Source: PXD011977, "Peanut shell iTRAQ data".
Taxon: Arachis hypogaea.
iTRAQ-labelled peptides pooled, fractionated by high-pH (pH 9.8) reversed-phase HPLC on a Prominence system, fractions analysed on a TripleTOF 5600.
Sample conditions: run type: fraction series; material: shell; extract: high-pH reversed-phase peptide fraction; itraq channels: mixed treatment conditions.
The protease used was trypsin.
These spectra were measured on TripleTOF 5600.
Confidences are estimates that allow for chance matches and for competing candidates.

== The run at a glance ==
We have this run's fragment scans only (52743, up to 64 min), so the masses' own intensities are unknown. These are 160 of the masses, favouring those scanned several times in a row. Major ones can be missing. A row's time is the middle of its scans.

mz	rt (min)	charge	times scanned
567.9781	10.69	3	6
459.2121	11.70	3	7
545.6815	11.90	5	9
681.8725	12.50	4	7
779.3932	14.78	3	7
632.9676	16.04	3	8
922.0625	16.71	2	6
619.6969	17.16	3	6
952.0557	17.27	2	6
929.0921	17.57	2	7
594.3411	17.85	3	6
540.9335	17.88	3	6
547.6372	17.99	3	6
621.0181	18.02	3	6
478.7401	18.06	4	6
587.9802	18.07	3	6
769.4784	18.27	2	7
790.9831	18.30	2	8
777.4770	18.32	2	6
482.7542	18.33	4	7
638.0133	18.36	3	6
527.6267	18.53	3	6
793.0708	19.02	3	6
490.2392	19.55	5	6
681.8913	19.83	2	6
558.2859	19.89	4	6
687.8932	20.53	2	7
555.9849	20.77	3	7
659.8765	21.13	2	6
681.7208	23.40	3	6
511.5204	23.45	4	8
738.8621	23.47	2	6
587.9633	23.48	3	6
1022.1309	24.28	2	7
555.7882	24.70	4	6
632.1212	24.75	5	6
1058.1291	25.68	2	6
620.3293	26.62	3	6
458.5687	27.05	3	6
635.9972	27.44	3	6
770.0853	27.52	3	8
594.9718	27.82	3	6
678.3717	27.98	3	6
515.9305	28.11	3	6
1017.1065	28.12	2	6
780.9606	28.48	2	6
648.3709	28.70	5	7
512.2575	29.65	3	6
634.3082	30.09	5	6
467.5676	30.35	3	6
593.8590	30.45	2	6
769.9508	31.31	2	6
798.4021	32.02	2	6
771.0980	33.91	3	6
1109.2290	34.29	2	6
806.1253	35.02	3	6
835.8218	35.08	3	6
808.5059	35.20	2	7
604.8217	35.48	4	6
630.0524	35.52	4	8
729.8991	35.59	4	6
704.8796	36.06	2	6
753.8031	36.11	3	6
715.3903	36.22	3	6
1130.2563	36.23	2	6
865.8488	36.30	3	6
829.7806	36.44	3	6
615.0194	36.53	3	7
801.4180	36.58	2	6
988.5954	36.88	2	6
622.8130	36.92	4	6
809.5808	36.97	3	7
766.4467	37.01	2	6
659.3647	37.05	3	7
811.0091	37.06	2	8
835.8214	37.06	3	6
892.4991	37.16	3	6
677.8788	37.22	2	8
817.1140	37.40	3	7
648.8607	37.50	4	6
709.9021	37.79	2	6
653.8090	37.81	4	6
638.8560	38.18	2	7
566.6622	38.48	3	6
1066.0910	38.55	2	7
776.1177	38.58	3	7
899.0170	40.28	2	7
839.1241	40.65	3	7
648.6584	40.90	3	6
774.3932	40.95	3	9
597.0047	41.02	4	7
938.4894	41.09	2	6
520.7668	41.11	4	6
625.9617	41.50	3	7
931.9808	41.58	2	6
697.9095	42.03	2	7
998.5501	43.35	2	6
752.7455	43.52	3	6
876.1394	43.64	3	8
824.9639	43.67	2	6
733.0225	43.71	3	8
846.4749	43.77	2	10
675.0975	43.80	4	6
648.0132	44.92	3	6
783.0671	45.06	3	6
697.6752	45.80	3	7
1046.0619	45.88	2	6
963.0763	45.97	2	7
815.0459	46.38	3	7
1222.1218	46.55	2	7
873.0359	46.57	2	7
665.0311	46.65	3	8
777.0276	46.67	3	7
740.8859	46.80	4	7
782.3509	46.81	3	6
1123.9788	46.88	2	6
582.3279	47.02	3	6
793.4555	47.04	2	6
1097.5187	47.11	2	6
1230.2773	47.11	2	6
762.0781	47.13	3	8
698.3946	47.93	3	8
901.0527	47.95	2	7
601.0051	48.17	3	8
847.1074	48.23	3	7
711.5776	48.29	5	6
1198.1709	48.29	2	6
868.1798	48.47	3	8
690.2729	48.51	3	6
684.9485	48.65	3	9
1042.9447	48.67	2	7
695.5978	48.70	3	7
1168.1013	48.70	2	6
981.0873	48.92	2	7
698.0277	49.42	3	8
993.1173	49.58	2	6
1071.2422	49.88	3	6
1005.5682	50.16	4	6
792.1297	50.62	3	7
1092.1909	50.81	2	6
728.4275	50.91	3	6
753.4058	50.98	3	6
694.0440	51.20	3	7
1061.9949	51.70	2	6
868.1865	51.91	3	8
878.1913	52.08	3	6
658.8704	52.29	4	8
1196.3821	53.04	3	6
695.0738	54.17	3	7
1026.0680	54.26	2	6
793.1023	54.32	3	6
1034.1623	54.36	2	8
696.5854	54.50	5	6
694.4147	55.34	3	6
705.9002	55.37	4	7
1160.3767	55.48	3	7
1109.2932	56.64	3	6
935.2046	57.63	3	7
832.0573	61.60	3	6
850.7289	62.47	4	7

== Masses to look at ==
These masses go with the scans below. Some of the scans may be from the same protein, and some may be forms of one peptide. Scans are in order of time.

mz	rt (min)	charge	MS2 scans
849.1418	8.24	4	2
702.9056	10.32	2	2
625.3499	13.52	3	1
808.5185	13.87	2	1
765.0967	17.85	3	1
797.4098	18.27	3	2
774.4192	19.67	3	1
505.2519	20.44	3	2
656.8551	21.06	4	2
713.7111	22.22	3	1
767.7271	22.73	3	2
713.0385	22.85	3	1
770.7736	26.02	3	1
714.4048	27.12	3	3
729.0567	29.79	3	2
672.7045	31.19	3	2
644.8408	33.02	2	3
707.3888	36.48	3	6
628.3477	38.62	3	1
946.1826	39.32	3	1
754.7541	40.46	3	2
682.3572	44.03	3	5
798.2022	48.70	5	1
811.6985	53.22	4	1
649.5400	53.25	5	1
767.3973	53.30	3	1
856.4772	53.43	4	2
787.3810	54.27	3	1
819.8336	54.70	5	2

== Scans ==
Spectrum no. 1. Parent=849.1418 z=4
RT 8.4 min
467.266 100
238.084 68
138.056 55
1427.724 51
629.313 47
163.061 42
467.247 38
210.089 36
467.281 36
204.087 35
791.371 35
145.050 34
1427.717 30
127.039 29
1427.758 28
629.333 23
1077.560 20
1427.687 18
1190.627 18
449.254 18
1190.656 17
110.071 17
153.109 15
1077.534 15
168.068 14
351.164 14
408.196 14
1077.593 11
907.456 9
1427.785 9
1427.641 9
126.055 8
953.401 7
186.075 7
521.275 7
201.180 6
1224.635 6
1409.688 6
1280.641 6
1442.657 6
Identified fragments: y7-NH3²⁺ (408.196)
Sequence: [+304.2054]-LPM[+15.9949]TWYPESFTNVPMSDMNMRADPSR
Probability: 10%
Alternatives: [+304.2054]-LPMTWYPESFTNVPM[+15.9949]SDMNMRADPSR - 10%; [+304.2054]-LPMTWYPESFTNVPMSDM[+15.9949]NMRADPSR - 10%; [+304.2054]-LPMTWYPESFTNVPMSDMNM[+15.9949]RADPSR - 10%; other - 60%
Localization is not certain.
From: Fibronectin type III-like domain-containing protein (Ahy_A03g011223, A0A445DQ25), if the peptide is right

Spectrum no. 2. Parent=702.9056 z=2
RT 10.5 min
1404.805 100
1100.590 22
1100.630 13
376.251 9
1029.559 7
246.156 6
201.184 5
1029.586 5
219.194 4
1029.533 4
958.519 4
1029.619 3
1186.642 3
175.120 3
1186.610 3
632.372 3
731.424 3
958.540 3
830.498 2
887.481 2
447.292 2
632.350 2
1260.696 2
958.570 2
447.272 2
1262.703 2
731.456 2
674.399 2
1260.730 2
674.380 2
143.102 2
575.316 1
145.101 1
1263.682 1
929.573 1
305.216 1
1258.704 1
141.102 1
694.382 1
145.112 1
Identified fragments: y1 +R (175.120); y2 +A (246.156); y5 +VTE (575.316); y6 +V (674.380); y8 +NV (887.481); y9 +A (958.540); y10 +A (1029.559); b1 +[+304.2054]-A (376.251); b2 +A (447.292); b4 +AN (632.372); b5 +V (731.424); b6 +V (830.498); b7 +V (929.573); precursor-NH3²⁺ (694.382); precursor (1404.805); tag ion (305.216)
Sequence: [+304.2054]-AAANVVVTEAR
Probability: 99%
From: Protoporphyrinogen oxidase (Ahy_B09g096138, A0A444XIS0)

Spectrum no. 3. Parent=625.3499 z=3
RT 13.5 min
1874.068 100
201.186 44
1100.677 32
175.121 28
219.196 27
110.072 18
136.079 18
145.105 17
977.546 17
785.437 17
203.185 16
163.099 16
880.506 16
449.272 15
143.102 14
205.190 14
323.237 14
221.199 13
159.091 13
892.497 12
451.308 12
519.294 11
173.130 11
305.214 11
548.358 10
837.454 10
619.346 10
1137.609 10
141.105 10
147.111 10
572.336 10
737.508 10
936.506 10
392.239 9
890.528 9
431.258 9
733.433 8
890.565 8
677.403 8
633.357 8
Identified fragments: y1 +R (175.121); y7 (733.433); y8 +F (880.506); y9 +P (977.546); b1 +[+304.2054]-K[+304.2054] (737.508); b2²⁺ +C[+57.0215] (449.272); b9-NH3²⁺ (785.437); tag ion (305.214)
Sequence: [+304.2054]-K[+304.2054]C[+57.0215]PFTGTVSIR
Probability: 99%
From: Small ribosomal subunit protein uS17 (Ahy_A03g012524, A0A445DTK9)

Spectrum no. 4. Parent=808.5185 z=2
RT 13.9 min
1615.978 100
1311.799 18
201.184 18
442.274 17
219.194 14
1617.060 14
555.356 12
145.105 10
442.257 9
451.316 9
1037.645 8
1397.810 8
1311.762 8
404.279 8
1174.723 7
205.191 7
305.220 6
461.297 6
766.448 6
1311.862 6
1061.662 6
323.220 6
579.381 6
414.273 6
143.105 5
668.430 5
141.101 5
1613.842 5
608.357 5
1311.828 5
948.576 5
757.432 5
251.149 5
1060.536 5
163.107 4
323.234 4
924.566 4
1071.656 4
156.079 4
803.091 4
Identified fragments: y1 +K[+304.2054] (451.316); y2 +Q (579.381); y5 +QQL (948.576); y6 +L (1061.662); y7 +I (1174.723); b1 +[+304.2054]-H (442.274); b2 +I (555.356); b3 +L (668.430); b5 +QQ (924.566); b6 +L (1037.645); a1 (414.273)
Sequence: [+304.2054]-HILQQLQK[+304.2054]
Probability: 99%
From: 40S ribosomal protein (Ahy_A04g017240, A0A445DAE7)

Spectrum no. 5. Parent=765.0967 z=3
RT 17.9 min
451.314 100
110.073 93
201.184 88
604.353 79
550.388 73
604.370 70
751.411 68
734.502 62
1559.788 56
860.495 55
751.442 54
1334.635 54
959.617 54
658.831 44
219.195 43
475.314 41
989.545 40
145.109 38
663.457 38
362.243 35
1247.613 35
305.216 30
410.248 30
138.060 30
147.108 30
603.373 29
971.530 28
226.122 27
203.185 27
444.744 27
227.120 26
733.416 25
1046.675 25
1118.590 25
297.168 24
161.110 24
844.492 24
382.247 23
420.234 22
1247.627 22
Identified fragments: y1 +K[+304.2054] (451.314); y2 +V (550.388); y4 +AI (734.502); y6 +PQ (959.617); b2 +[+304.2054]-GI (475.314); b3 +E (604.353); b4 +F (751.442); b5²⁺ +H (444.744); b6 +T (989.545); b7 +E (1118.590); b8 +E (1247.627); b9 +S (1334.635); b11 +PQ (1559.788); b4-H2O (733.416); b6-H2O (971.530); b9-H2O²⁺ (658.831); imm(H) (110.073)
Sequence: [+304.2054]-GIEFHTEESPQAIVK[+304.2054]
Probability: 99%
From: Glutathione reductase (Ahy_A06g026393, A0A445CKD7)

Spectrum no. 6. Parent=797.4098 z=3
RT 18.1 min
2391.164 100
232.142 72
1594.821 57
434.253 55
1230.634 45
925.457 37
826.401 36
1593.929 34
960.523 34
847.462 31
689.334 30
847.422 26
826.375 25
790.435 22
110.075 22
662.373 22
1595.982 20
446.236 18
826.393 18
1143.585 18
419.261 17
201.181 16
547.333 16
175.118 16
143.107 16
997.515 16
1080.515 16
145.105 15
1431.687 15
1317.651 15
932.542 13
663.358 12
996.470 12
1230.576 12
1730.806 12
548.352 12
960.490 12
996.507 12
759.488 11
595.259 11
Identified fragments: y1 +R (175.118); y2 +G (232.142); y4 +VD (446.236); y6 +QD (689.334); y7 +H (826.375); y8 +V (925.457); y9 +A (996.470); y11 +SF (1230.576); y13 +NS (1431.687); b1 +[+304.2054]-E (434.253); b2 +I (547.333); b9-NH3 (1143.585); b10-NH3 (1230.634)
Sequence: [+304.2054]-EINGAGINSSFAVHQDVDGR
Probability: 99%
From: Ketol-acid reductoisomerase, chloroplastic (Ahy_B03g066672, A0A445A4W1)

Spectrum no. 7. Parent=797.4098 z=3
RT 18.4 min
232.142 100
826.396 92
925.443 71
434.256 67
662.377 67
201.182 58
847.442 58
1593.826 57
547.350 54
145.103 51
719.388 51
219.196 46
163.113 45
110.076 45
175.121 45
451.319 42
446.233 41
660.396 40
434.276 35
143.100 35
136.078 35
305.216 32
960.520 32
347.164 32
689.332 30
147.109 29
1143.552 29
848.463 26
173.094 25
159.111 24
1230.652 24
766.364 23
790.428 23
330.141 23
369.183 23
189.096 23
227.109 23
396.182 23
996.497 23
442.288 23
Same precursor as scan 6 and at about the same time. Shared peaks include that scan's b1, y1, y2, y4, y6 and y8.
Identified fragments: y1 +R (175.121); y2 +G (232.142); y3 +D (347.164); y4 +V (446.233); y6 +QD (689.332); y7 +H (826.396); y8 +V (925.443); y9 +A (996.497); y10 +F (1143.552); b1 +[+304.2054]-E (434.256); b2 +I (547.350); y3-NH3 (330.141); b10-NH3 (1230.652); tag ion (305.216)
Sequence: [+304.2054]-EINGAGINSSFAVHQDVDGR
Probability: 99%
From: Ketol-acid reductoisomerase, chloroplastic (Ahy_B03g066672, A0A445A4W1)

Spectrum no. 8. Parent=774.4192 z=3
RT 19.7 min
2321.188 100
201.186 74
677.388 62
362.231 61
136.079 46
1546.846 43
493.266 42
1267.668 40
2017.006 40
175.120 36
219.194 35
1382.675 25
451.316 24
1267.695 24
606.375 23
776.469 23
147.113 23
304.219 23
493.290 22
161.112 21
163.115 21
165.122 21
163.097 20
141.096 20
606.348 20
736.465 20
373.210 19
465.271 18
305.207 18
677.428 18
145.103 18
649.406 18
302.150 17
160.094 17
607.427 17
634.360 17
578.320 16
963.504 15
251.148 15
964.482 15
Identified fragments: y1 +R (175.120); y2 +K[+304.2054] (607.427); y2²⁺ (304.219); y3 +E (736.465); y8 (1267.668); b1 +[+304.2054]-G (362.231); b2 +M (493.266); b3 +L (606.348); b4 +A (677.388); b5 +V (776.469); y5-NH3 (963.504); a2 (465.271)
Sequence: [+304.2054]-GMLAVYNSLSEDEK[+304.2054]R with an M+1 precursor
Probability: 45%
Alternatives: [+304.2054]-GMLAVYN[+0.9840]SLSEDEK[+304.2054]R - 40%
Either deamidation, or the instrument picked a heavier isotope.
From: Ketol-acid reductoisomerase, chloroplastic (Ahy_B03g066672, A0A445A4W1)

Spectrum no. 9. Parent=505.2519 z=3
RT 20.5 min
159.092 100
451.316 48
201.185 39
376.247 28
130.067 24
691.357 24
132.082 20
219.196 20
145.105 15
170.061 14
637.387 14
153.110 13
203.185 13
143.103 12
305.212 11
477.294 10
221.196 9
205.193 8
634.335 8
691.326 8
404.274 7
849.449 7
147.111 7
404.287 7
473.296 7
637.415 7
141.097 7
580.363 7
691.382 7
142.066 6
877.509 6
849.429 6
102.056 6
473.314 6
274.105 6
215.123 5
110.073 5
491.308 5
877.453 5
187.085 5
Identified fragments: no assignments
Sequence: none found

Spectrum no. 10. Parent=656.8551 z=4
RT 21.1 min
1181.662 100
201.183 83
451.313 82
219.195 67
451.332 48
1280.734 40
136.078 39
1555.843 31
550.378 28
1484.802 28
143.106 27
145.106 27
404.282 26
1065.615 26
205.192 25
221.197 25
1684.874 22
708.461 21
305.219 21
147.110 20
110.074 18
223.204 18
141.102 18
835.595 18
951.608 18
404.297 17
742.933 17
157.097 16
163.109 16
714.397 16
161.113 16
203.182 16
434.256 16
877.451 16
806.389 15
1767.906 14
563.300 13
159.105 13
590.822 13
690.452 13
Identified fragments: y1 +K[+304.2054] (451.313); y2 +V (550.378); y4 +GT (708.461); b1 +[+304.2054]-V (404.282); b3 +K[+304.2054]D (951.608); b5 +DD (1181.662); b6 +V (1280.734); b7²⁺ +F (714.397); b8 +G (1484.802); b9 +A (1555.843); b10 +E (1684.874); y4-H2O (690.452); y9-NH3²⁺ (590.822); b11-H2O (1767.906)
Sequence: [+304.2054]-VK[+304.2054]DDDVFGAETMGTVK[+304.2054]
Probability: 99%
From: Phospholipase D (Ahy_Scaffold1g107167, A0A444WUT3)

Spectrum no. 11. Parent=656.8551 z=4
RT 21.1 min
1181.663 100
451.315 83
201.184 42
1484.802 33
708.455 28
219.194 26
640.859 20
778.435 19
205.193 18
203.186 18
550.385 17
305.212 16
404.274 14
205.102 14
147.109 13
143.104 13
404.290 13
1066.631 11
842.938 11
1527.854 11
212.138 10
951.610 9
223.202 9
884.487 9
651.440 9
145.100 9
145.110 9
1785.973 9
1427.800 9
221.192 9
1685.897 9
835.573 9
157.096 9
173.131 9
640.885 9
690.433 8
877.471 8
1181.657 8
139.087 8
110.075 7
Same precursor as scan 10 and at about the same time. The peaks in common include scan 10's b1, b3, b5, b8, y1, y2 and y4.
Identified fragments: y1 +K[+304.2054] (451.315); y2 +V (550.385); y3 +T (651.440); y4 +G (708.455); b1 +[+304.2054]-V (404.274); b3 +K[+304.2054]D (951.610); b4 +D (1066.631); b5 +D (1181.663); b6²⁺ +V (640.859); b7 +F (1427.800); b8 +G (1484.802); b9²⁺ +A (778.435); b10²⁺ +E (842.938); b11 +T (1785.973); y4-H2O (690.433); b11-H2O²⁺ (884.487); tag ion (305.212)
Sequence: [+304.2054]-VK[+304.2054]DDDVFGAETMGTVK[+304.2054]
Probability: 99%
From: Phospholipase D (Ahy_Scaffold1g107167, A0A444WUT3)

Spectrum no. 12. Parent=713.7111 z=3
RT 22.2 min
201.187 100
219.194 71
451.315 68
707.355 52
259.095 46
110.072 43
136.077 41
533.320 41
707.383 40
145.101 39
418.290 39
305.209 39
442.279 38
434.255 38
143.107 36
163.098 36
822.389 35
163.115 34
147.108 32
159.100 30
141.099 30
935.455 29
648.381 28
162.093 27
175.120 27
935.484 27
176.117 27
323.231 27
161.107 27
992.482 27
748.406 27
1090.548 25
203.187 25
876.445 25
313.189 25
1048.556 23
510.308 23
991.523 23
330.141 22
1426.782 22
Identified fragments: y1 +R (175.120); y7 (707.355); y8 +D (822.389); y9 +I (935.484); y10 +I (1048.556); b1 +[+304.2054]-I (418.290); b2 +D (533.320); b9 (1090.548); precursor-H2O³⁺ (707.383); tag ion (305.209)
Sequence: [+304.2054]-IDATGN[+0.9840]GGVIIDSGTSVTR with an M+1 precursor
Probability: 90%
From: Peptidase A1 domain-containing protein (Ahy_B06g081477, A0A444YLF2)

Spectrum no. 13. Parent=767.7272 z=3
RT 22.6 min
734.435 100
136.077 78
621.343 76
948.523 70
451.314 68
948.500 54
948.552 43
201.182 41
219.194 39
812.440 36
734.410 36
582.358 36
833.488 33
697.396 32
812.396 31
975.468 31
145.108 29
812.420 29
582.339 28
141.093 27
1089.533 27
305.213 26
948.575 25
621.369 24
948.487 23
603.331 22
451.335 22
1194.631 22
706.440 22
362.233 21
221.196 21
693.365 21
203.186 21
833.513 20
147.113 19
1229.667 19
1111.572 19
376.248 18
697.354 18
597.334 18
Identified fragments: y1 +K[+304.2054] (451.314); y2 +M (582.358); y3 +D (697.396); y4 +D (812.420); y5 +Y (975.468); y6 +N (1089.533); b1 +[+304.2054]-G (362.233); b4 +TTG (621.343); b5 +I (734.435); b6 +V (833.513); b7 +D (948.523); b8 +Y (1111.572); b4-H2O (603.331); b9-H2O (1194.631); a5 (706.440); imm(Y) (136.077); tag ion (305.213)
Sequence: [+304.2054]-GTTGIVDYTNYDDMK[+304.2054]
Probability: 99%
From: RRM domain-containing protein (Ahy_A06g027043, A0A445CMI3)

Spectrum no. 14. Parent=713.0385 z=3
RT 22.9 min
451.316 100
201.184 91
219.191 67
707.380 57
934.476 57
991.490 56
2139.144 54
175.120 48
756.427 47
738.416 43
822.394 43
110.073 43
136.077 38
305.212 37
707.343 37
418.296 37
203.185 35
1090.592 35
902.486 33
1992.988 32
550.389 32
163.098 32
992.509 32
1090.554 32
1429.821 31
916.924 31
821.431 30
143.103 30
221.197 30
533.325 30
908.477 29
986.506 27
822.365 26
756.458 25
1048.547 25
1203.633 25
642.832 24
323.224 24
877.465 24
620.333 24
Identified fragments: y1 +R (175.120); y6 (620.333); y7 +S (707.380); y8 +D (822.394); y10 +II (1048.547); b1 +[+304.2054]-I (418.296); b2 +D (533.325); tag ion (305.212)
Sequence: [+304.2054]-IDATGNGGVIIDSGTSVTR
Probability: 90%
From: Peptidase A1 domain-containing protein (Ahy_B06g081477, A0A444YLF2)

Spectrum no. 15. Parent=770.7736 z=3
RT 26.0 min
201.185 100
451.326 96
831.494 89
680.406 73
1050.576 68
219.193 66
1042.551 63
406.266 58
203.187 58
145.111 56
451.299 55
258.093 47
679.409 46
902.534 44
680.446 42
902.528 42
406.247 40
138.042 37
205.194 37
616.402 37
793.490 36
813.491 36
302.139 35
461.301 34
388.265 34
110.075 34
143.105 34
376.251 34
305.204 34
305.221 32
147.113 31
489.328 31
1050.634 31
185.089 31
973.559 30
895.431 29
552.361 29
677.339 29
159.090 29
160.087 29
Identified fragments: y1 +K[+304.2054] (451.326); y2 +T (552.361); y7 (1050.576); b1 +[+304.2054]-T (406.266); b3 +PI (616.402); b6 +GSA (831.494); b7 +A (902.528); b8 +A (973.559); b6-H2O (813.491)
Sequence: [+304.2054]-TPIGSAAASLSPC[+57.0215]LGATK[+304.2054]
Probability: 90%
From: Bifunctional inhibitor/plant lipid transfer protein/seed storage helical domain-containing protein (Ahy_B01g051446, A0A445ALU8)

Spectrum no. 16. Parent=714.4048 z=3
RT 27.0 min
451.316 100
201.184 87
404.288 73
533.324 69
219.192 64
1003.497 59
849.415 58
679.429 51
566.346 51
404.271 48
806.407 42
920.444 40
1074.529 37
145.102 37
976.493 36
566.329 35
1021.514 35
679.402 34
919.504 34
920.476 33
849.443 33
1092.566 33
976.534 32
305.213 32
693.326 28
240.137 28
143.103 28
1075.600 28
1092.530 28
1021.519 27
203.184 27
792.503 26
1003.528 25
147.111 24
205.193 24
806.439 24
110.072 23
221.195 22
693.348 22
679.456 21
Identified fragments: y1 +K[+304.2054] (451.316); y2 +D (566.346); y3 +I (679.429); y4 +I (792.503); b1 +[+304.2054]-V (404.288); b2 +E (533.324); b5 +SND (849.415); b6 +A (920.476); b7 +T (1021.514); b8 +A (1092.530); b7-H2O (1003.497); b8-H2O (1074.529); tag ion (305.213)
Sequence: [+304.2054]-VESNDATAVSAIIDK[+304.2054]
Probability: 99%
From: 3-hydroxyisobutyryl-CoA hydrolase (DS421_19g643790, A0A6B9V634)

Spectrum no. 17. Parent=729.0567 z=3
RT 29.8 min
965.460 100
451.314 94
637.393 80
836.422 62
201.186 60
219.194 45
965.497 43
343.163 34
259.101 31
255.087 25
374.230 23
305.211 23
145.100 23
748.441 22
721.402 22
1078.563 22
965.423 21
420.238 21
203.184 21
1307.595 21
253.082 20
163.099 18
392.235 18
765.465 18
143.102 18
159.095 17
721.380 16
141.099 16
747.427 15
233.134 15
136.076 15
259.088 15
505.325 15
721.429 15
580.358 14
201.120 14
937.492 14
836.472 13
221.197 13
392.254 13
Identified fragments: y1 +K[+304.2054] (451.314); y2 +W (637.393); y3 +Q (765.465); b1 +[+304.2054]-S (392.235); b2 +L (505.325); b4 +TD (721.402); b5 +D (836.422); b6 +E (965.460); b7 +I (1078.563); b9 +ND (1307.595); y3-NH3 (748.441); tag ion (305.211)
Sequence: [+304.2054]-SLTDDEINDLQWK[+304.2054]
Probability: 99%
From: phenylalanine--tRNA ligase (Ahy_A04g018428, A0A444ZLT3)

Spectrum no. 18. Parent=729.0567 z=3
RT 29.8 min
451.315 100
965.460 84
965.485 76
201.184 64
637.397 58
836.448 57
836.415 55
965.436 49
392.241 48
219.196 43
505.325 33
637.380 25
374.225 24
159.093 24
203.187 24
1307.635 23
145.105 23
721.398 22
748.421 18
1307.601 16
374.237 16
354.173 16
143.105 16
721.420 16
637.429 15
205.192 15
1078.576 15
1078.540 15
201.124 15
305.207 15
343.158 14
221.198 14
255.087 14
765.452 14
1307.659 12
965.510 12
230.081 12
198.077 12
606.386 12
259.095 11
Same precursor as scan 17 and at about the same time. Shared peaks include scan 17's b1, b2, b4, b5, b7, y1, y2 and y3.
Identified fragments: y1 +K[+304.2054] (451.315); y2 +W (637.397); y3 +Q (765.452); b1 +[+304.2054]-S (392.241); b2 +L (505.325); b3 +T (606.386); b4 +D (721.398); b5 +D (836.415); b6 +E (965.485); b7 +I (1078.540); b9 +ND (1307.635); y3-NH3 (748.421); internal IND (343.158); imm(W) (159.093)
Sequence: [+304.2054]-SLTDDEINDLQWK[+304.2054]
Probability: 99%
From: phenylalanine--tRNA ligase (Ahy_A04g018428, A0A444ZLT3)

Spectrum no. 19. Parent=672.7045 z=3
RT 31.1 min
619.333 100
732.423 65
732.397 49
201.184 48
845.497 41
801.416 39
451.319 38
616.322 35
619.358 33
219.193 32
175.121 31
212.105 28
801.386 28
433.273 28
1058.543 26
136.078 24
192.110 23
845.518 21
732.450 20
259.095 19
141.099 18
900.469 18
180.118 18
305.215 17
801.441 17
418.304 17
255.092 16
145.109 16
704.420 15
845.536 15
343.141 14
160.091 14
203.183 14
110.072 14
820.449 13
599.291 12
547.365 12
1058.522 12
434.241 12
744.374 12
Identified fragments: y1 +R (175.121); y5 (616.322); y6 +Q (744.374); y7 +G (801.416); y8 +V (900.469); y10 +SA (1058.543); b1 +[+304.2054]-Q (433.273); b3 +AD (619.333); b4 +I (732.423); b5 +I (845.497); y5-NH3 (599.291); a4 (704.420); internal PNM (343.141); tag ion (305.215)
Sequence: [+304.2054]-QADIIISAVGQPNMVR
Probability: 99%
From: Uncharacterized protein (Ahy_A03g015237, A0A445DZW6)

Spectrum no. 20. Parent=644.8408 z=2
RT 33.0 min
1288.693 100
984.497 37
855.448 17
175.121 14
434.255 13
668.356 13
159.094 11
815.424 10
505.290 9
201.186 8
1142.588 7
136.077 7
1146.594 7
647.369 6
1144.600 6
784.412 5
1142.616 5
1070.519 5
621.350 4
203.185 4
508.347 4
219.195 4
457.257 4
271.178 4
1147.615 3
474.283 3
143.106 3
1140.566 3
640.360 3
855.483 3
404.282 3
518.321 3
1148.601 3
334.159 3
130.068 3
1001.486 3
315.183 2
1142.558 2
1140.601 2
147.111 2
Identified fragments: y1 +R (175.121); y3 +WL (474.283); y4 +F (621.350); y5 +Y (784.412); y6 +A (855.448); b1 +[+304.2054]-E (434.255); b2 +A (505.290); b3 +Y (668.356); b4 +F (815.424); y2-NH3 (271.178); y3-NH3 (457.257); a3 (640.360); precursor (1288.693); imm(Y) (136.077); imm(W) (159.094)
Sequence: [+304.2054]-EAYFWLR
Probability: 99%
From: dolichyl-diphosphooligosaccharide--protein glycotransferase (Ahy_B05g074386, A0A444YYQ4)

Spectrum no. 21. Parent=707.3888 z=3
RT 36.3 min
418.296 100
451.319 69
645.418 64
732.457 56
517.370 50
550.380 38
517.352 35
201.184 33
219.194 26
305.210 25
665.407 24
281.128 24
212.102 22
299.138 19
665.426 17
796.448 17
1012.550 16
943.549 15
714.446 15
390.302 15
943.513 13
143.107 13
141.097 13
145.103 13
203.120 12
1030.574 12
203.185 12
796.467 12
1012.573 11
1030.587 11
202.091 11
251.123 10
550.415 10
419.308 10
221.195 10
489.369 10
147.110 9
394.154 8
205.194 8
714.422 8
Identified fragments: y1 +K[+304.2054] (451.319); y2 +V (550.380); y3 +D (665.407); y4 +M (796.448); y5 +F (943.513); b1 +[+304.2054]-L (418.296); b2 +V (517.370); b3 +Q (645.418); b4 +S (732.457); b6 +PN (943.549); b7 +S (1030.587); b4-H2O (714.446); b7-H2O (1012.573); a1 (390.302); a2 (489.369); internal PN (212.102); tag ion (305.210)
Sequence: [+304.2054]-LVQSPNSFFMDVK[+304.2054]
Probability: 99%
From: 40S ribosomal protein S27 (Ahy_A08g039444, A0A445BWT3)

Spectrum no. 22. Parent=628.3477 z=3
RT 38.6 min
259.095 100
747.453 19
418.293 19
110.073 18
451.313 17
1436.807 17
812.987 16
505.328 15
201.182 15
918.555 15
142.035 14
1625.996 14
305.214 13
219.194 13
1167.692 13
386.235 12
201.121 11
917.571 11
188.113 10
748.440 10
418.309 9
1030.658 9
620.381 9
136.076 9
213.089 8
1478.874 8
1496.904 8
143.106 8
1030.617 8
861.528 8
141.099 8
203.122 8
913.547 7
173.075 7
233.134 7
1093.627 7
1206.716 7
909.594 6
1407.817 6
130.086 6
Identified fragments: b1 +[+304.2054]-I (418.293); b6 (913.547); b11 (1436.807); b8-H2O (1093.627); b9-H2O (1206.716); imm(H) (110.073); tag ion (305.214)
Sequence: [+304.2054]-IIGTHSPTIPDILTT
Probability: 60%
Alternatives: other - 40%
From: Phospholipase D (Ahy_Scaffold1g107167, A0A444WUT3), if the peptide is right

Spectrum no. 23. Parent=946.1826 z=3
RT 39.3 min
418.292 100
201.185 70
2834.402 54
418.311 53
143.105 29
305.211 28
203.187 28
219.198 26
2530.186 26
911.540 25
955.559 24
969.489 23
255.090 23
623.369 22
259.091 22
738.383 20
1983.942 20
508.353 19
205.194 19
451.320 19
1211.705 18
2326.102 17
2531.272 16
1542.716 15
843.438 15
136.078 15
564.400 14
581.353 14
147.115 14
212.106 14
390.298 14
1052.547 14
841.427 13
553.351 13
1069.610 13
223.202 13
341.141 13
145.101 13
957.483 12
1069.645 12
Identified fragments: y1 +K[+304.2054] (451.320); y2 +L (564.400); y5 +PSY (911.540); b1 +[+304.2054]-L (418.292); b7 (1069.645); b9 +AA (1211.705); a1 (390.298); imm(Y) (136.078); tag ion (305.211)
Sequence: [+304.2054]-LPQQGQIAALPNEFNPSYLK[+304.2054]
Probability: 90%
From: DNA primase (Ahy_B08g093880, A0A444Y7A5)

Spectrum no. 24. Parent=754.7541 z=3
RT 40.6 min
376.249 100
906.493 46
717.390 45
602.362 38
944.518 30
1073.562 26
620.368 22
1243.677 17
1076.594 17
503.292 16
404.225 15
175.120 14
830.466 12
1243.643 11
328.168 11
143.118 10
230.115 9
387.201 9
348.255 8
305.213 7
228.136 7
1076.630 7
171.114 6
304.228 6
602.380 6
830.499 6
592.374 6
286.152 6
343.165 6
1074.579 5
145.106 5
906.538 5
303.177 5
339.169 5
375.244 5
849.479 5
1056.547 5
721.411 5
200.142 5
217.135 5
Identified fragments: y1 +R (175.120); y2 +Q (303.177); y3 +T (404.225); y4 +V (503.292); y5 +V (602.362); y6 +D (717.390); y7 +I (830.466); y8 +N (944.518); y9 +E (1073.562); y11 +GL (1243.677); b1 +[+304.2054]-A (376.249); b3 +PF (620.368); b4 +T (721.411); b5 +Q (849.479); b6 +G (906.493); b8 +LG (1076.594); y2-NH3 (286.152); y3-NH3 (387.201); y9-NH3 (1056.547); a1 (348.255); a3 (592.374); internal GL-CO (143.118); internal GL (171.114); internal NI (228.136); internal TQ (230.115); tag ion (305.213)
Sequence: [+304.2054]-APFTQGLGLENIDVVTQR
Probability: 99%
From: dihydrolipoyl dehydrogenase (Ahy_B01g055548, A0A445AWI7)

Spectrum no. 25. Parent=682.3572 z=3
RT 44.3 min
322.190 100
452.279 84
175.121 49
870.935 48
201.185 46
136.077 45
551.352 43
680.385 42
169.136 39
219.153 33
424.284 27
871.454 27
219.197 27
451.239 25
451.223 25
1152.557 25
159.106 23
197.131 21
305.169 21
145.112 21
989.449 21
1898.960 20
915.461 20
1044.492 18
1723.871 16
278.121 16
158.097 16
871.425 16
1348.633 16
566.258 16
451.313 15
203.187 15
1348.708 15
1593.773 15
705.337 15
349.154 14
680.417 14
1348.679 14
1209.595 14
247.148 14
Identified fragments: y1 +R (175.121); y2 +F (322.190); y3 +E (451.223); y4 +D (566.258); y13 (1593.773); b1 +[+304.2054]-F (452.279); b2 +V (551.352); b3 +E (680.385); b12 (1723.871); y5-NH3 (705.337); y9-NH3 (1152.557); y11-NH3 (1348.679); a1 (424.284); imm(Y) (136.077)
Sequence: [+304.2054]-FVEPVYNAVRDEFR
Probability: 99%
From: Peptidase A1 domain-containing protein (Ahy_A07g033407, A0A445C9G1)

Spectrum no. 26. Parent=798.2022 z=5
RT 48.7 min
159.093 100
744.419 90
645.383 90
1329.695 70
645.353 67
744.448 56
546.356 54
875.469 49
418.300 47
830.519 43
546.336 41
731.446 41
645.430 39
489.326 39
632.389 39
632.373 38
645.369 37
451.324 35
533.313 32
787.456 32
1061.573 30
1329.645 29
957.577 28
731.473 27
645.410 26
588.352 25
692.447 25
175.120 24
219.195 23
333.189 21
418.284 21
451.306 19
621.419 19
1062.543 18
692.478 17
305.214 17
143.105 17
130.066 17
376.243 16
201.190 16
Identified fragments: y1 +K[+304.2054] (451.324); b1 +[+304.2054]-L (418.300); b3 +DV (632.389); b4 +V (731.473); b5 +V (830.519); imm(W) (159.093); tag ion (305.214)
Sequence: [+304.2054]-LDVVVLEGDFNNEDDEGWTQEEFESHVVK[+304.2054]
Probability: 40%
Alternatives: other - 60%
From: Calmodulin-binding protein 60 B (Ahy_B01g055097, A0A445AV84), if the peptide is right
Likely interfering peptide: [+304.2054]-LAGPGSLGADGEWMVGAAIGTR, charge 3, m/z 797.43; its peaks: y1 (175.120); y3 (333.189); b3 (546.356); y6 (588.352); y7 (645.369); b8 (957.577)

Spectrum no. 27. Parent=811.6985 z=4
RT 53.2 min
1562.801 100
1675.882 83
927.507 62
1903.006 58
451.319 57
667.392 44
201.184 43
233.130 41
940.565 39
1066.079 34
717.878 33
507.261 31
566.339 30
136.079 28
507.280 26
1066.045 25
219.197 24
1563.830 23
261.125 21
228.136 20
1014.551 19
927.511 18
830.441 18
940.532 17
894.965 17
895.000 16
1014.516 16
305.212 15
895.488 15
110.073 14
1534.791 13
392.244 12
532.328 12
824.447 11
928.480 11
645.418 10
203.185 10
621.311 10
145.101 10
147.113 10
Identified fragments: y1 +K[+304.2054] (451.319); y2 +D (566.339); y3 +T (667.392); y4 +Y (830.441); y5 +P (927.507); y6 +S (1014.551); b1 +[+304.2054]-S (392.244); b2 +D (507.280); b3 +N (621.311); b10²⁺ (717.878); b11 +Q (1562.801); b12 +L (1675.882); b13²⁺ +L (895.000); b14 +N (1903.006); b16²⁺ +LD (1066.079); internal IN (228.136); internal PY-CO (233.130); internal PY (261.125); tag ion (305.212)
Sequence: [+304.2054]-SDNSTINRLEQLLNLDVSPYTDK[+304.2054]
Probability: 99%
From: Glutamine synthetase (Ahy_A04g021317, A0A445DJX1)

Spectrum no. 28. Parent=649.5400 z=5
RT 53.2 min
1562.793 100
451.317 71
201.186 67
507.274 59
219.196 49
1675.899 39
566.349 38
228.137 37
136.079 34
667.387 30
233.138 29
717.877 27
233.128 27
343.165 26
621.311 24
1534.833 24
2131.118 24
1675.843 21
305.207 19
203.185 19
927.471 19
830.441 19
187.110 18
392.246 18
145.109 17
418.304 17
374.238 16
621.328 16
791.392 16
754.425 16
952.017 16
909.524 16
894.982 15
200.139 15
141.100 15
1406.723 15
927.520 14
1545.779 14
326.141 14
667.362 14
The same neutral mass as scan 27, in a different charge state and at about the same time. Shared peaks include scan 27's b11, b12, b13²⁺, y1, y2, y3, y4 and y5.
Identified fragments: y1 +K[+304.2054] (451.317); y2 +D (566.349); y3 +T (667.387); y4 +Y (830.441); y5 +P (927.520); b1 +[+304.2054]-S (392.246); b2 +D (507.274); b3 +N (621.311); b10²⁺ (717.877); b11 +Q (1562.793); b12 +L (1675.899); b13²⁺ +L (894.982); b14²⁺ +N (952.017); b16 +LD (2131.118); b5-H2O (791.392); b11-NH3 (1545.779); imm(Y) (136.079)
Sequence: [+304.2054]-SDNSTINRLEQLLNLDVSPYTDK[+304.2054]
Probability: 99%
From: Glutamine synthetase (Ahy_A04g021317, A0A445DJX1)

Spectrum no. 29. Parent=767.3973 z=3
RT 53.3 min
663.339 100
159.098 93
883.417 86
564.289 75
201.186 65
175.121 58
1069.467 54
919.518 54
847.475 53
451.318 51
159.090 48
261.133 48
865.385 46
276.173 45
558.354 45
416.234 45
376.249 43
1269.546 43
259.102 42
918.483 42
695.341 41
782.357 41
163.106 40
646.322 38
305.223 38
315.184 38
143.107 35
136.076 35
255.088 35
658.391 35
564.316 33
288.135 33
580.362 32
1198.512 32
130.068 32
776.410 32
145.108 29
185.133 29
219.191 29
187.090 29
Identified fragments: y1 +R (175.121); y5 (663.339); y7 +AI (847.475); b3 +[+304.2054]-GSD (564.289); b4 +M (695.341); b5 +S (782.357); b6 +T (883.417); b8 +WE (1198.512); y5-NH3 (646.322); imm(Y) (136.076); imm(W) (159.090)
Sequence: [+304.2054]-GSDMSTWEAIAAIPYLDR
Probability: 90%
From: Mannosyltransferase (Ahy_A03g014772, A0A445DYV0)

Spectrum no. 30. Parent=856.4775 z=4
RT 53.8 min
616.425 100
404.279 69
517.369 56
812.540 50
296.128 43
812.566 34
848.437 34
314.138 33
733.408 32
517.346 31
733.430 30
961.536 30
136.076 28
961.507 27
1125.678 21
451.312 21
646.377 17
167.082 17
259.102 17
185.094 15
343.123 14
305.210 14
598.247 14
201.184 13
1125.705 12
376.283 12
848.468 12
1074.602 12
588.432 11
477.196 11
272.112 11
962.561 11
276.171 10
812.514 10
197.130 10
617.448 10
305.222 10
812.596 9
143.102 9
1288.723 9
Identified fragments: y2 +TR (276.171); y6 (646.377); y7 +S (733.430); y8 +D (848.437); y9 +I (961.536); y10 +I (1074.602); b1 +[+304.2054]-V (404.279); b2 +L (517.369); b3 +V (616.425); b5 +PV (812.566); b8 +PSE (1125.678); b9 +Y (1288.723); a1 (376.283); a3 (588.432); internal VP (197.130); internal PSEY (477.196); imm(Y) (136.076); tag ion (305.210)
Sequence: [+304.2054]-VLVPVPSEYLAFDPNTGSGTIIDSGTVITR
Probability: 90%
From: Peptidase A1 domain-containing protein (Ahy_A07g033407, A0A445C9G1)

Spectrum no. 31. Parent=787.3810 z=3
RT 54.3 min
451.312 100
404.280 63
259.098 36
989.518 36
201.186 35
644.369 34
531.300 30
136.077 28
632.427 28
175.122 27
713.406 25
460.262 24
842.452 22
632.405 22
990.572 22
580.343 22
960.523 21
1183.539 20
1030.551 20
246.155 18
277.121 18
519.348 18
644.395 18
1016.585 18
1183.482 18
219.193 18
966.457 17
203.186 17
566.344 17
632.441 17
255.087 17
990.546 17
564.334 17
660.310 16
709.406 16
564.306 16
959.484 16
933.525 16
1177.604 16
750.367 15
Identified fragments: y1 +R (175.122); y6 (644.369); y10 (1030.551); y11 +F (1177.604); b1 +[+304.2054]-V (404.280); b2 +C[+57.0215] (564.306); b5 +WTD (966.457); b7 +GC[+57.0215] (1183.539)
Sequence: [+304.2054]-VC[+57.0215]WTDGC[+57.0215]FASDILAGIDR
Probability: 90%
From: Subtilisin-like protease (Ahy_B03g065349, A0A445A1J5)

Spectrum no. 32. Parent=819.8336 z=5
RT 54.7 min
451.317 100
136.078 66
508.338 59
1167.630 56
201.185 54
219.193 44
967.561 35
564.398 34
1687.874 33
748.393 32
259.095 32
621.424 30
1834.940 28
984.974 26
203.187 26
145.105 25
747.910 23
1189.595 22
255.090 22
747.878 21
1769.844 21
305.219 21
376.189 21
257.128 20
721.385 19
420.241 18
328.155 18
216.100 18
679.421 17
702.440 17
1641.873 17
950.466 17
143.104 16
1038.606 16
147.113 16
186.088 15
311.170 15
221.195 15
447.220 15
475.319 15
Identified fragments: y1 +K[+304.2054] (451.317); y2 +L (564.398); y3 +D (679.421); b1 +[+304.2054]-D (420.241); b3 +K[+304.2054]D (967.561); b4 +A (1038.606); b5 +E (1167.630); b8²⁺ +PTE (747.910); b9 +F (1641.873); b11²⁺ +EE (950.466); b12-H2O²⁺ (984.974); internal ALFD (447.220)
Sequence: [+304.2054]-DK[+304.2054]DAEPTEFEESVGQALFDLENTNQDLK[+304.2054]
Probability: 90%
From: 40S ribosomal protein S7 (Ahy_B03g065849, A0A445A2S0)

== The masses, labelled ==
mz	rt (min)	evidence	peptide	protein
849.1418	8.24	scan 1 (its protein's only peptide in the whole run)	[+304.2054]-LPM[+15.9949]TWYPESFTNVPMSDMNMRADPSR (only a guess)	Fibronectin type III-like domain-containing protein (A0A445DQ25), if the peptide is right (rests on one peptide)
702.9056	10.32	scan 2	[+304.2054]-AAANVVVTEAR	Protoporphyrinogen oxidase (A0A444XIS0)
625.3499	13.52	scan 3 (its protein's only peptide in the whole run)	[+304.2054]-K[+304.2054]C[+57.0215]PFTGTVSIR	Small ribosomal subunit protein uS17 (A0A445DTK9) (rests on one peptide)
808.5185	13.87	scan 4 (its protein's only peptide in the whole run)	[+304.2054]-HILQQLQK[+304.2054]	40S ribosomal protein (A0A445DAE7) (rests on one peptide)
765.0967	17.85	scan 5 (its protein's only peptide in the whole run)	[+304.2054]-GIEFHTEESPQAIVK[+304.2054]	Glutathione reductase (A0A445CKD7) (rests on one peptide)
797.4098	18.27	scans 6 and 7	[+304.2054]-EINGAGINSSFAVHQDVDGR	Ketol-acid reductoisomerase, chloroplastic (A0A445A4W1)
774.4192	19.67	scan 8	[+304.2054]-GMLAVYNSLSEDEK[+304.2054]R with an M+1 precursor (uncertain)	Ketol-acid reductoisomerase, chloroplastic (A0A445A4W1)
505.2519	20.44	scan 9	no label	-
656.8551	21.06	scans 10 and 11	[+304.2054]-VK[+304.2054]DDDVFGAETMGTVK[+304.2054]	Phospholipase D (A0A444WUT3)
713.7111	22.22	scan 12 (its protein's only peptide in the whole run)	[+304.2054]-IDATGN[+0.9840]GGVIIDSGTSVTR with an M+1 precursor	Peptidase A1 domain-containing protein (A0A444YLF2) (rests on one peptide)
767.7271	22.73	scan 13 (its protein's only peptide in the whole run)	[+304.2054]-GTTGIVDYTNYDDMK[+304.2054]	RRM domain-containing protein (A0A445CMI3) (rests on one peptide)
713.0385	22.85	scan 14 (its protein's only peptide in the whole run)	[+304.2054]-IDATGNGGVIIDSGTSVTR	Peptidase A1 domain-containing protein (A0A444YLF2) (rests on one peptide)
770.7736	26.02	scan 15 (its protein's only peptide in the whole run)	[+304.2054]-TPIGSAAASLSPC[+57.0215]LGATK[+304.2054]	Bifunctional inhibitor/plant lipid transfer protein/seed storage helical domain-containing protein (A0A445ALU8) (rests on one peptide)
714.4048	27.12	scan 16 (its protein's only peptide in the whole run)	[+304.2054]-VESNDATAVSAIIDK[+304.2054]	3-hydroxyisobutyryl-CoA hydrolase (A0A6B9V634) (rests on one peptide)
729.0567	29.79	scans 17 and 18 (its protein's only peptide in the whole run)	[+304.2054]-SLTDDEINDLQWK[+304.2054]	phenylalanine--tRNA ligase (A0A444ZLT3) (rests on one peptide)
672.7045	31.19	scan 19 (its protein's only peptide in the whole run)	[+304.2054]-QADIIISAVGQPNMVR	Uncharacterized protein (A0A445DZW6) (rests on one peptide)
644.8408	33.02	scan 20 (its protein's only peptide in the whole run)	[+304.2054]-EAYFWLR	dolichyl-diphosphooligosaccharide--protein glycotransferase (A0A444YYQ4) (rests on one peptide)
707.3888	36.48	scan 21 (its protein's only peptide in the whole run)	[+304.2054]-LVQSPNSFFMDVK[+304.2054]	40S ribosomal protein S27 (A0A445BWT3) (rests on one peptide)
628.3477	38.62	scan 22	[+304.2054]-IIGTHSPTIPDILTT (uncertain)	Phospholipase D (A0A444WUT3), if the peptide is right
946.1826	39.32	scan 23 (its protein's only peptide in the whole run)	[+304.2054]-LPQQGQIAALPNEFNPSYLK[+304.2054]	DNA primase (A0A444Y7A5) (rests on one peptide)
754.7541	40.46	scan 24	[+304.2054]-APFTQGLGLENIDVVTQR	dihydrolipoyl dehydrogenase (A0A445AWI7)
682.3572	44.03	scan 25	[+304.2054]-FVEPVYNAVRDEFR	Peptidase A1 domain-containing protein (A0A445C9G1)
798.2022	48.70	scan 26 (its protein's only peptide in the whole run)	[+304.2054]-LDVVVLEGDFNNEDDEGWTQEEFESHVVK[+304.2054] (only a guess)	Calmodulin-binding protein 60 B (A0A445AV84), if the peptide is right (rests on one peptide)
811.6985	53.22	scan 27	[+304.2054]-SDNSTINRLEQLLNLDVSPYTDK[+304.2054]	Glutamine synthetase (A0A445DJX1)
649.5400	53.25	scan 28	[+304.2054]-SDNSTINRLEQLLNLDVSPYTDK[+304.2054]	Glutamine synthetase (A0A445DJX1)
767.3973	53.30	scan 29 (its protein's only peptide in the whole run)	[+304.2054]-GSDMSTWEAIAAIPYLDR	Mannosyltransferase (A0A445DYV0) (rests on one peptide)
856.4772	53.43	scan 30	[+304.2054]-VLVPVPSEYLAFDPNTGSGTIIDSGTVITR	Peptidase A1 domain-containing protein (A0A445C9G1)
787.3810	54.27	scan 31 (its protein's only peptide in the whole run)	[+304.2054]-VC[+57.0215]WTDGC[+57.0215]FASDILAGIDR	Subtilisin-like protease (A0A445A1J5) (rests on one peptide)
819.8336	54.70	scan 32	[+304.2054]-DK[+304.2054]DAEPTEFEESVGQALFDLENTNQDLK[+304.2054]	40S ribosomal protein S7 (A0A445A2S0)

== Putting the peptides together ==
- Scans 6, 7 and 8: 2 peptides of Ketol-acid reductoisomerase, chloroplastic (Ahy_B03g066672, A0A445A4W1). These scans cover residues 251-270 and 352-366 of its 581 residues.
- Scans 25 and 30: 2 peptides of Peptidase A1 domain-containing protein (Ahy_A07g033407, A0A445C9G1). These scans cover residues 294-337 of its 436 residues.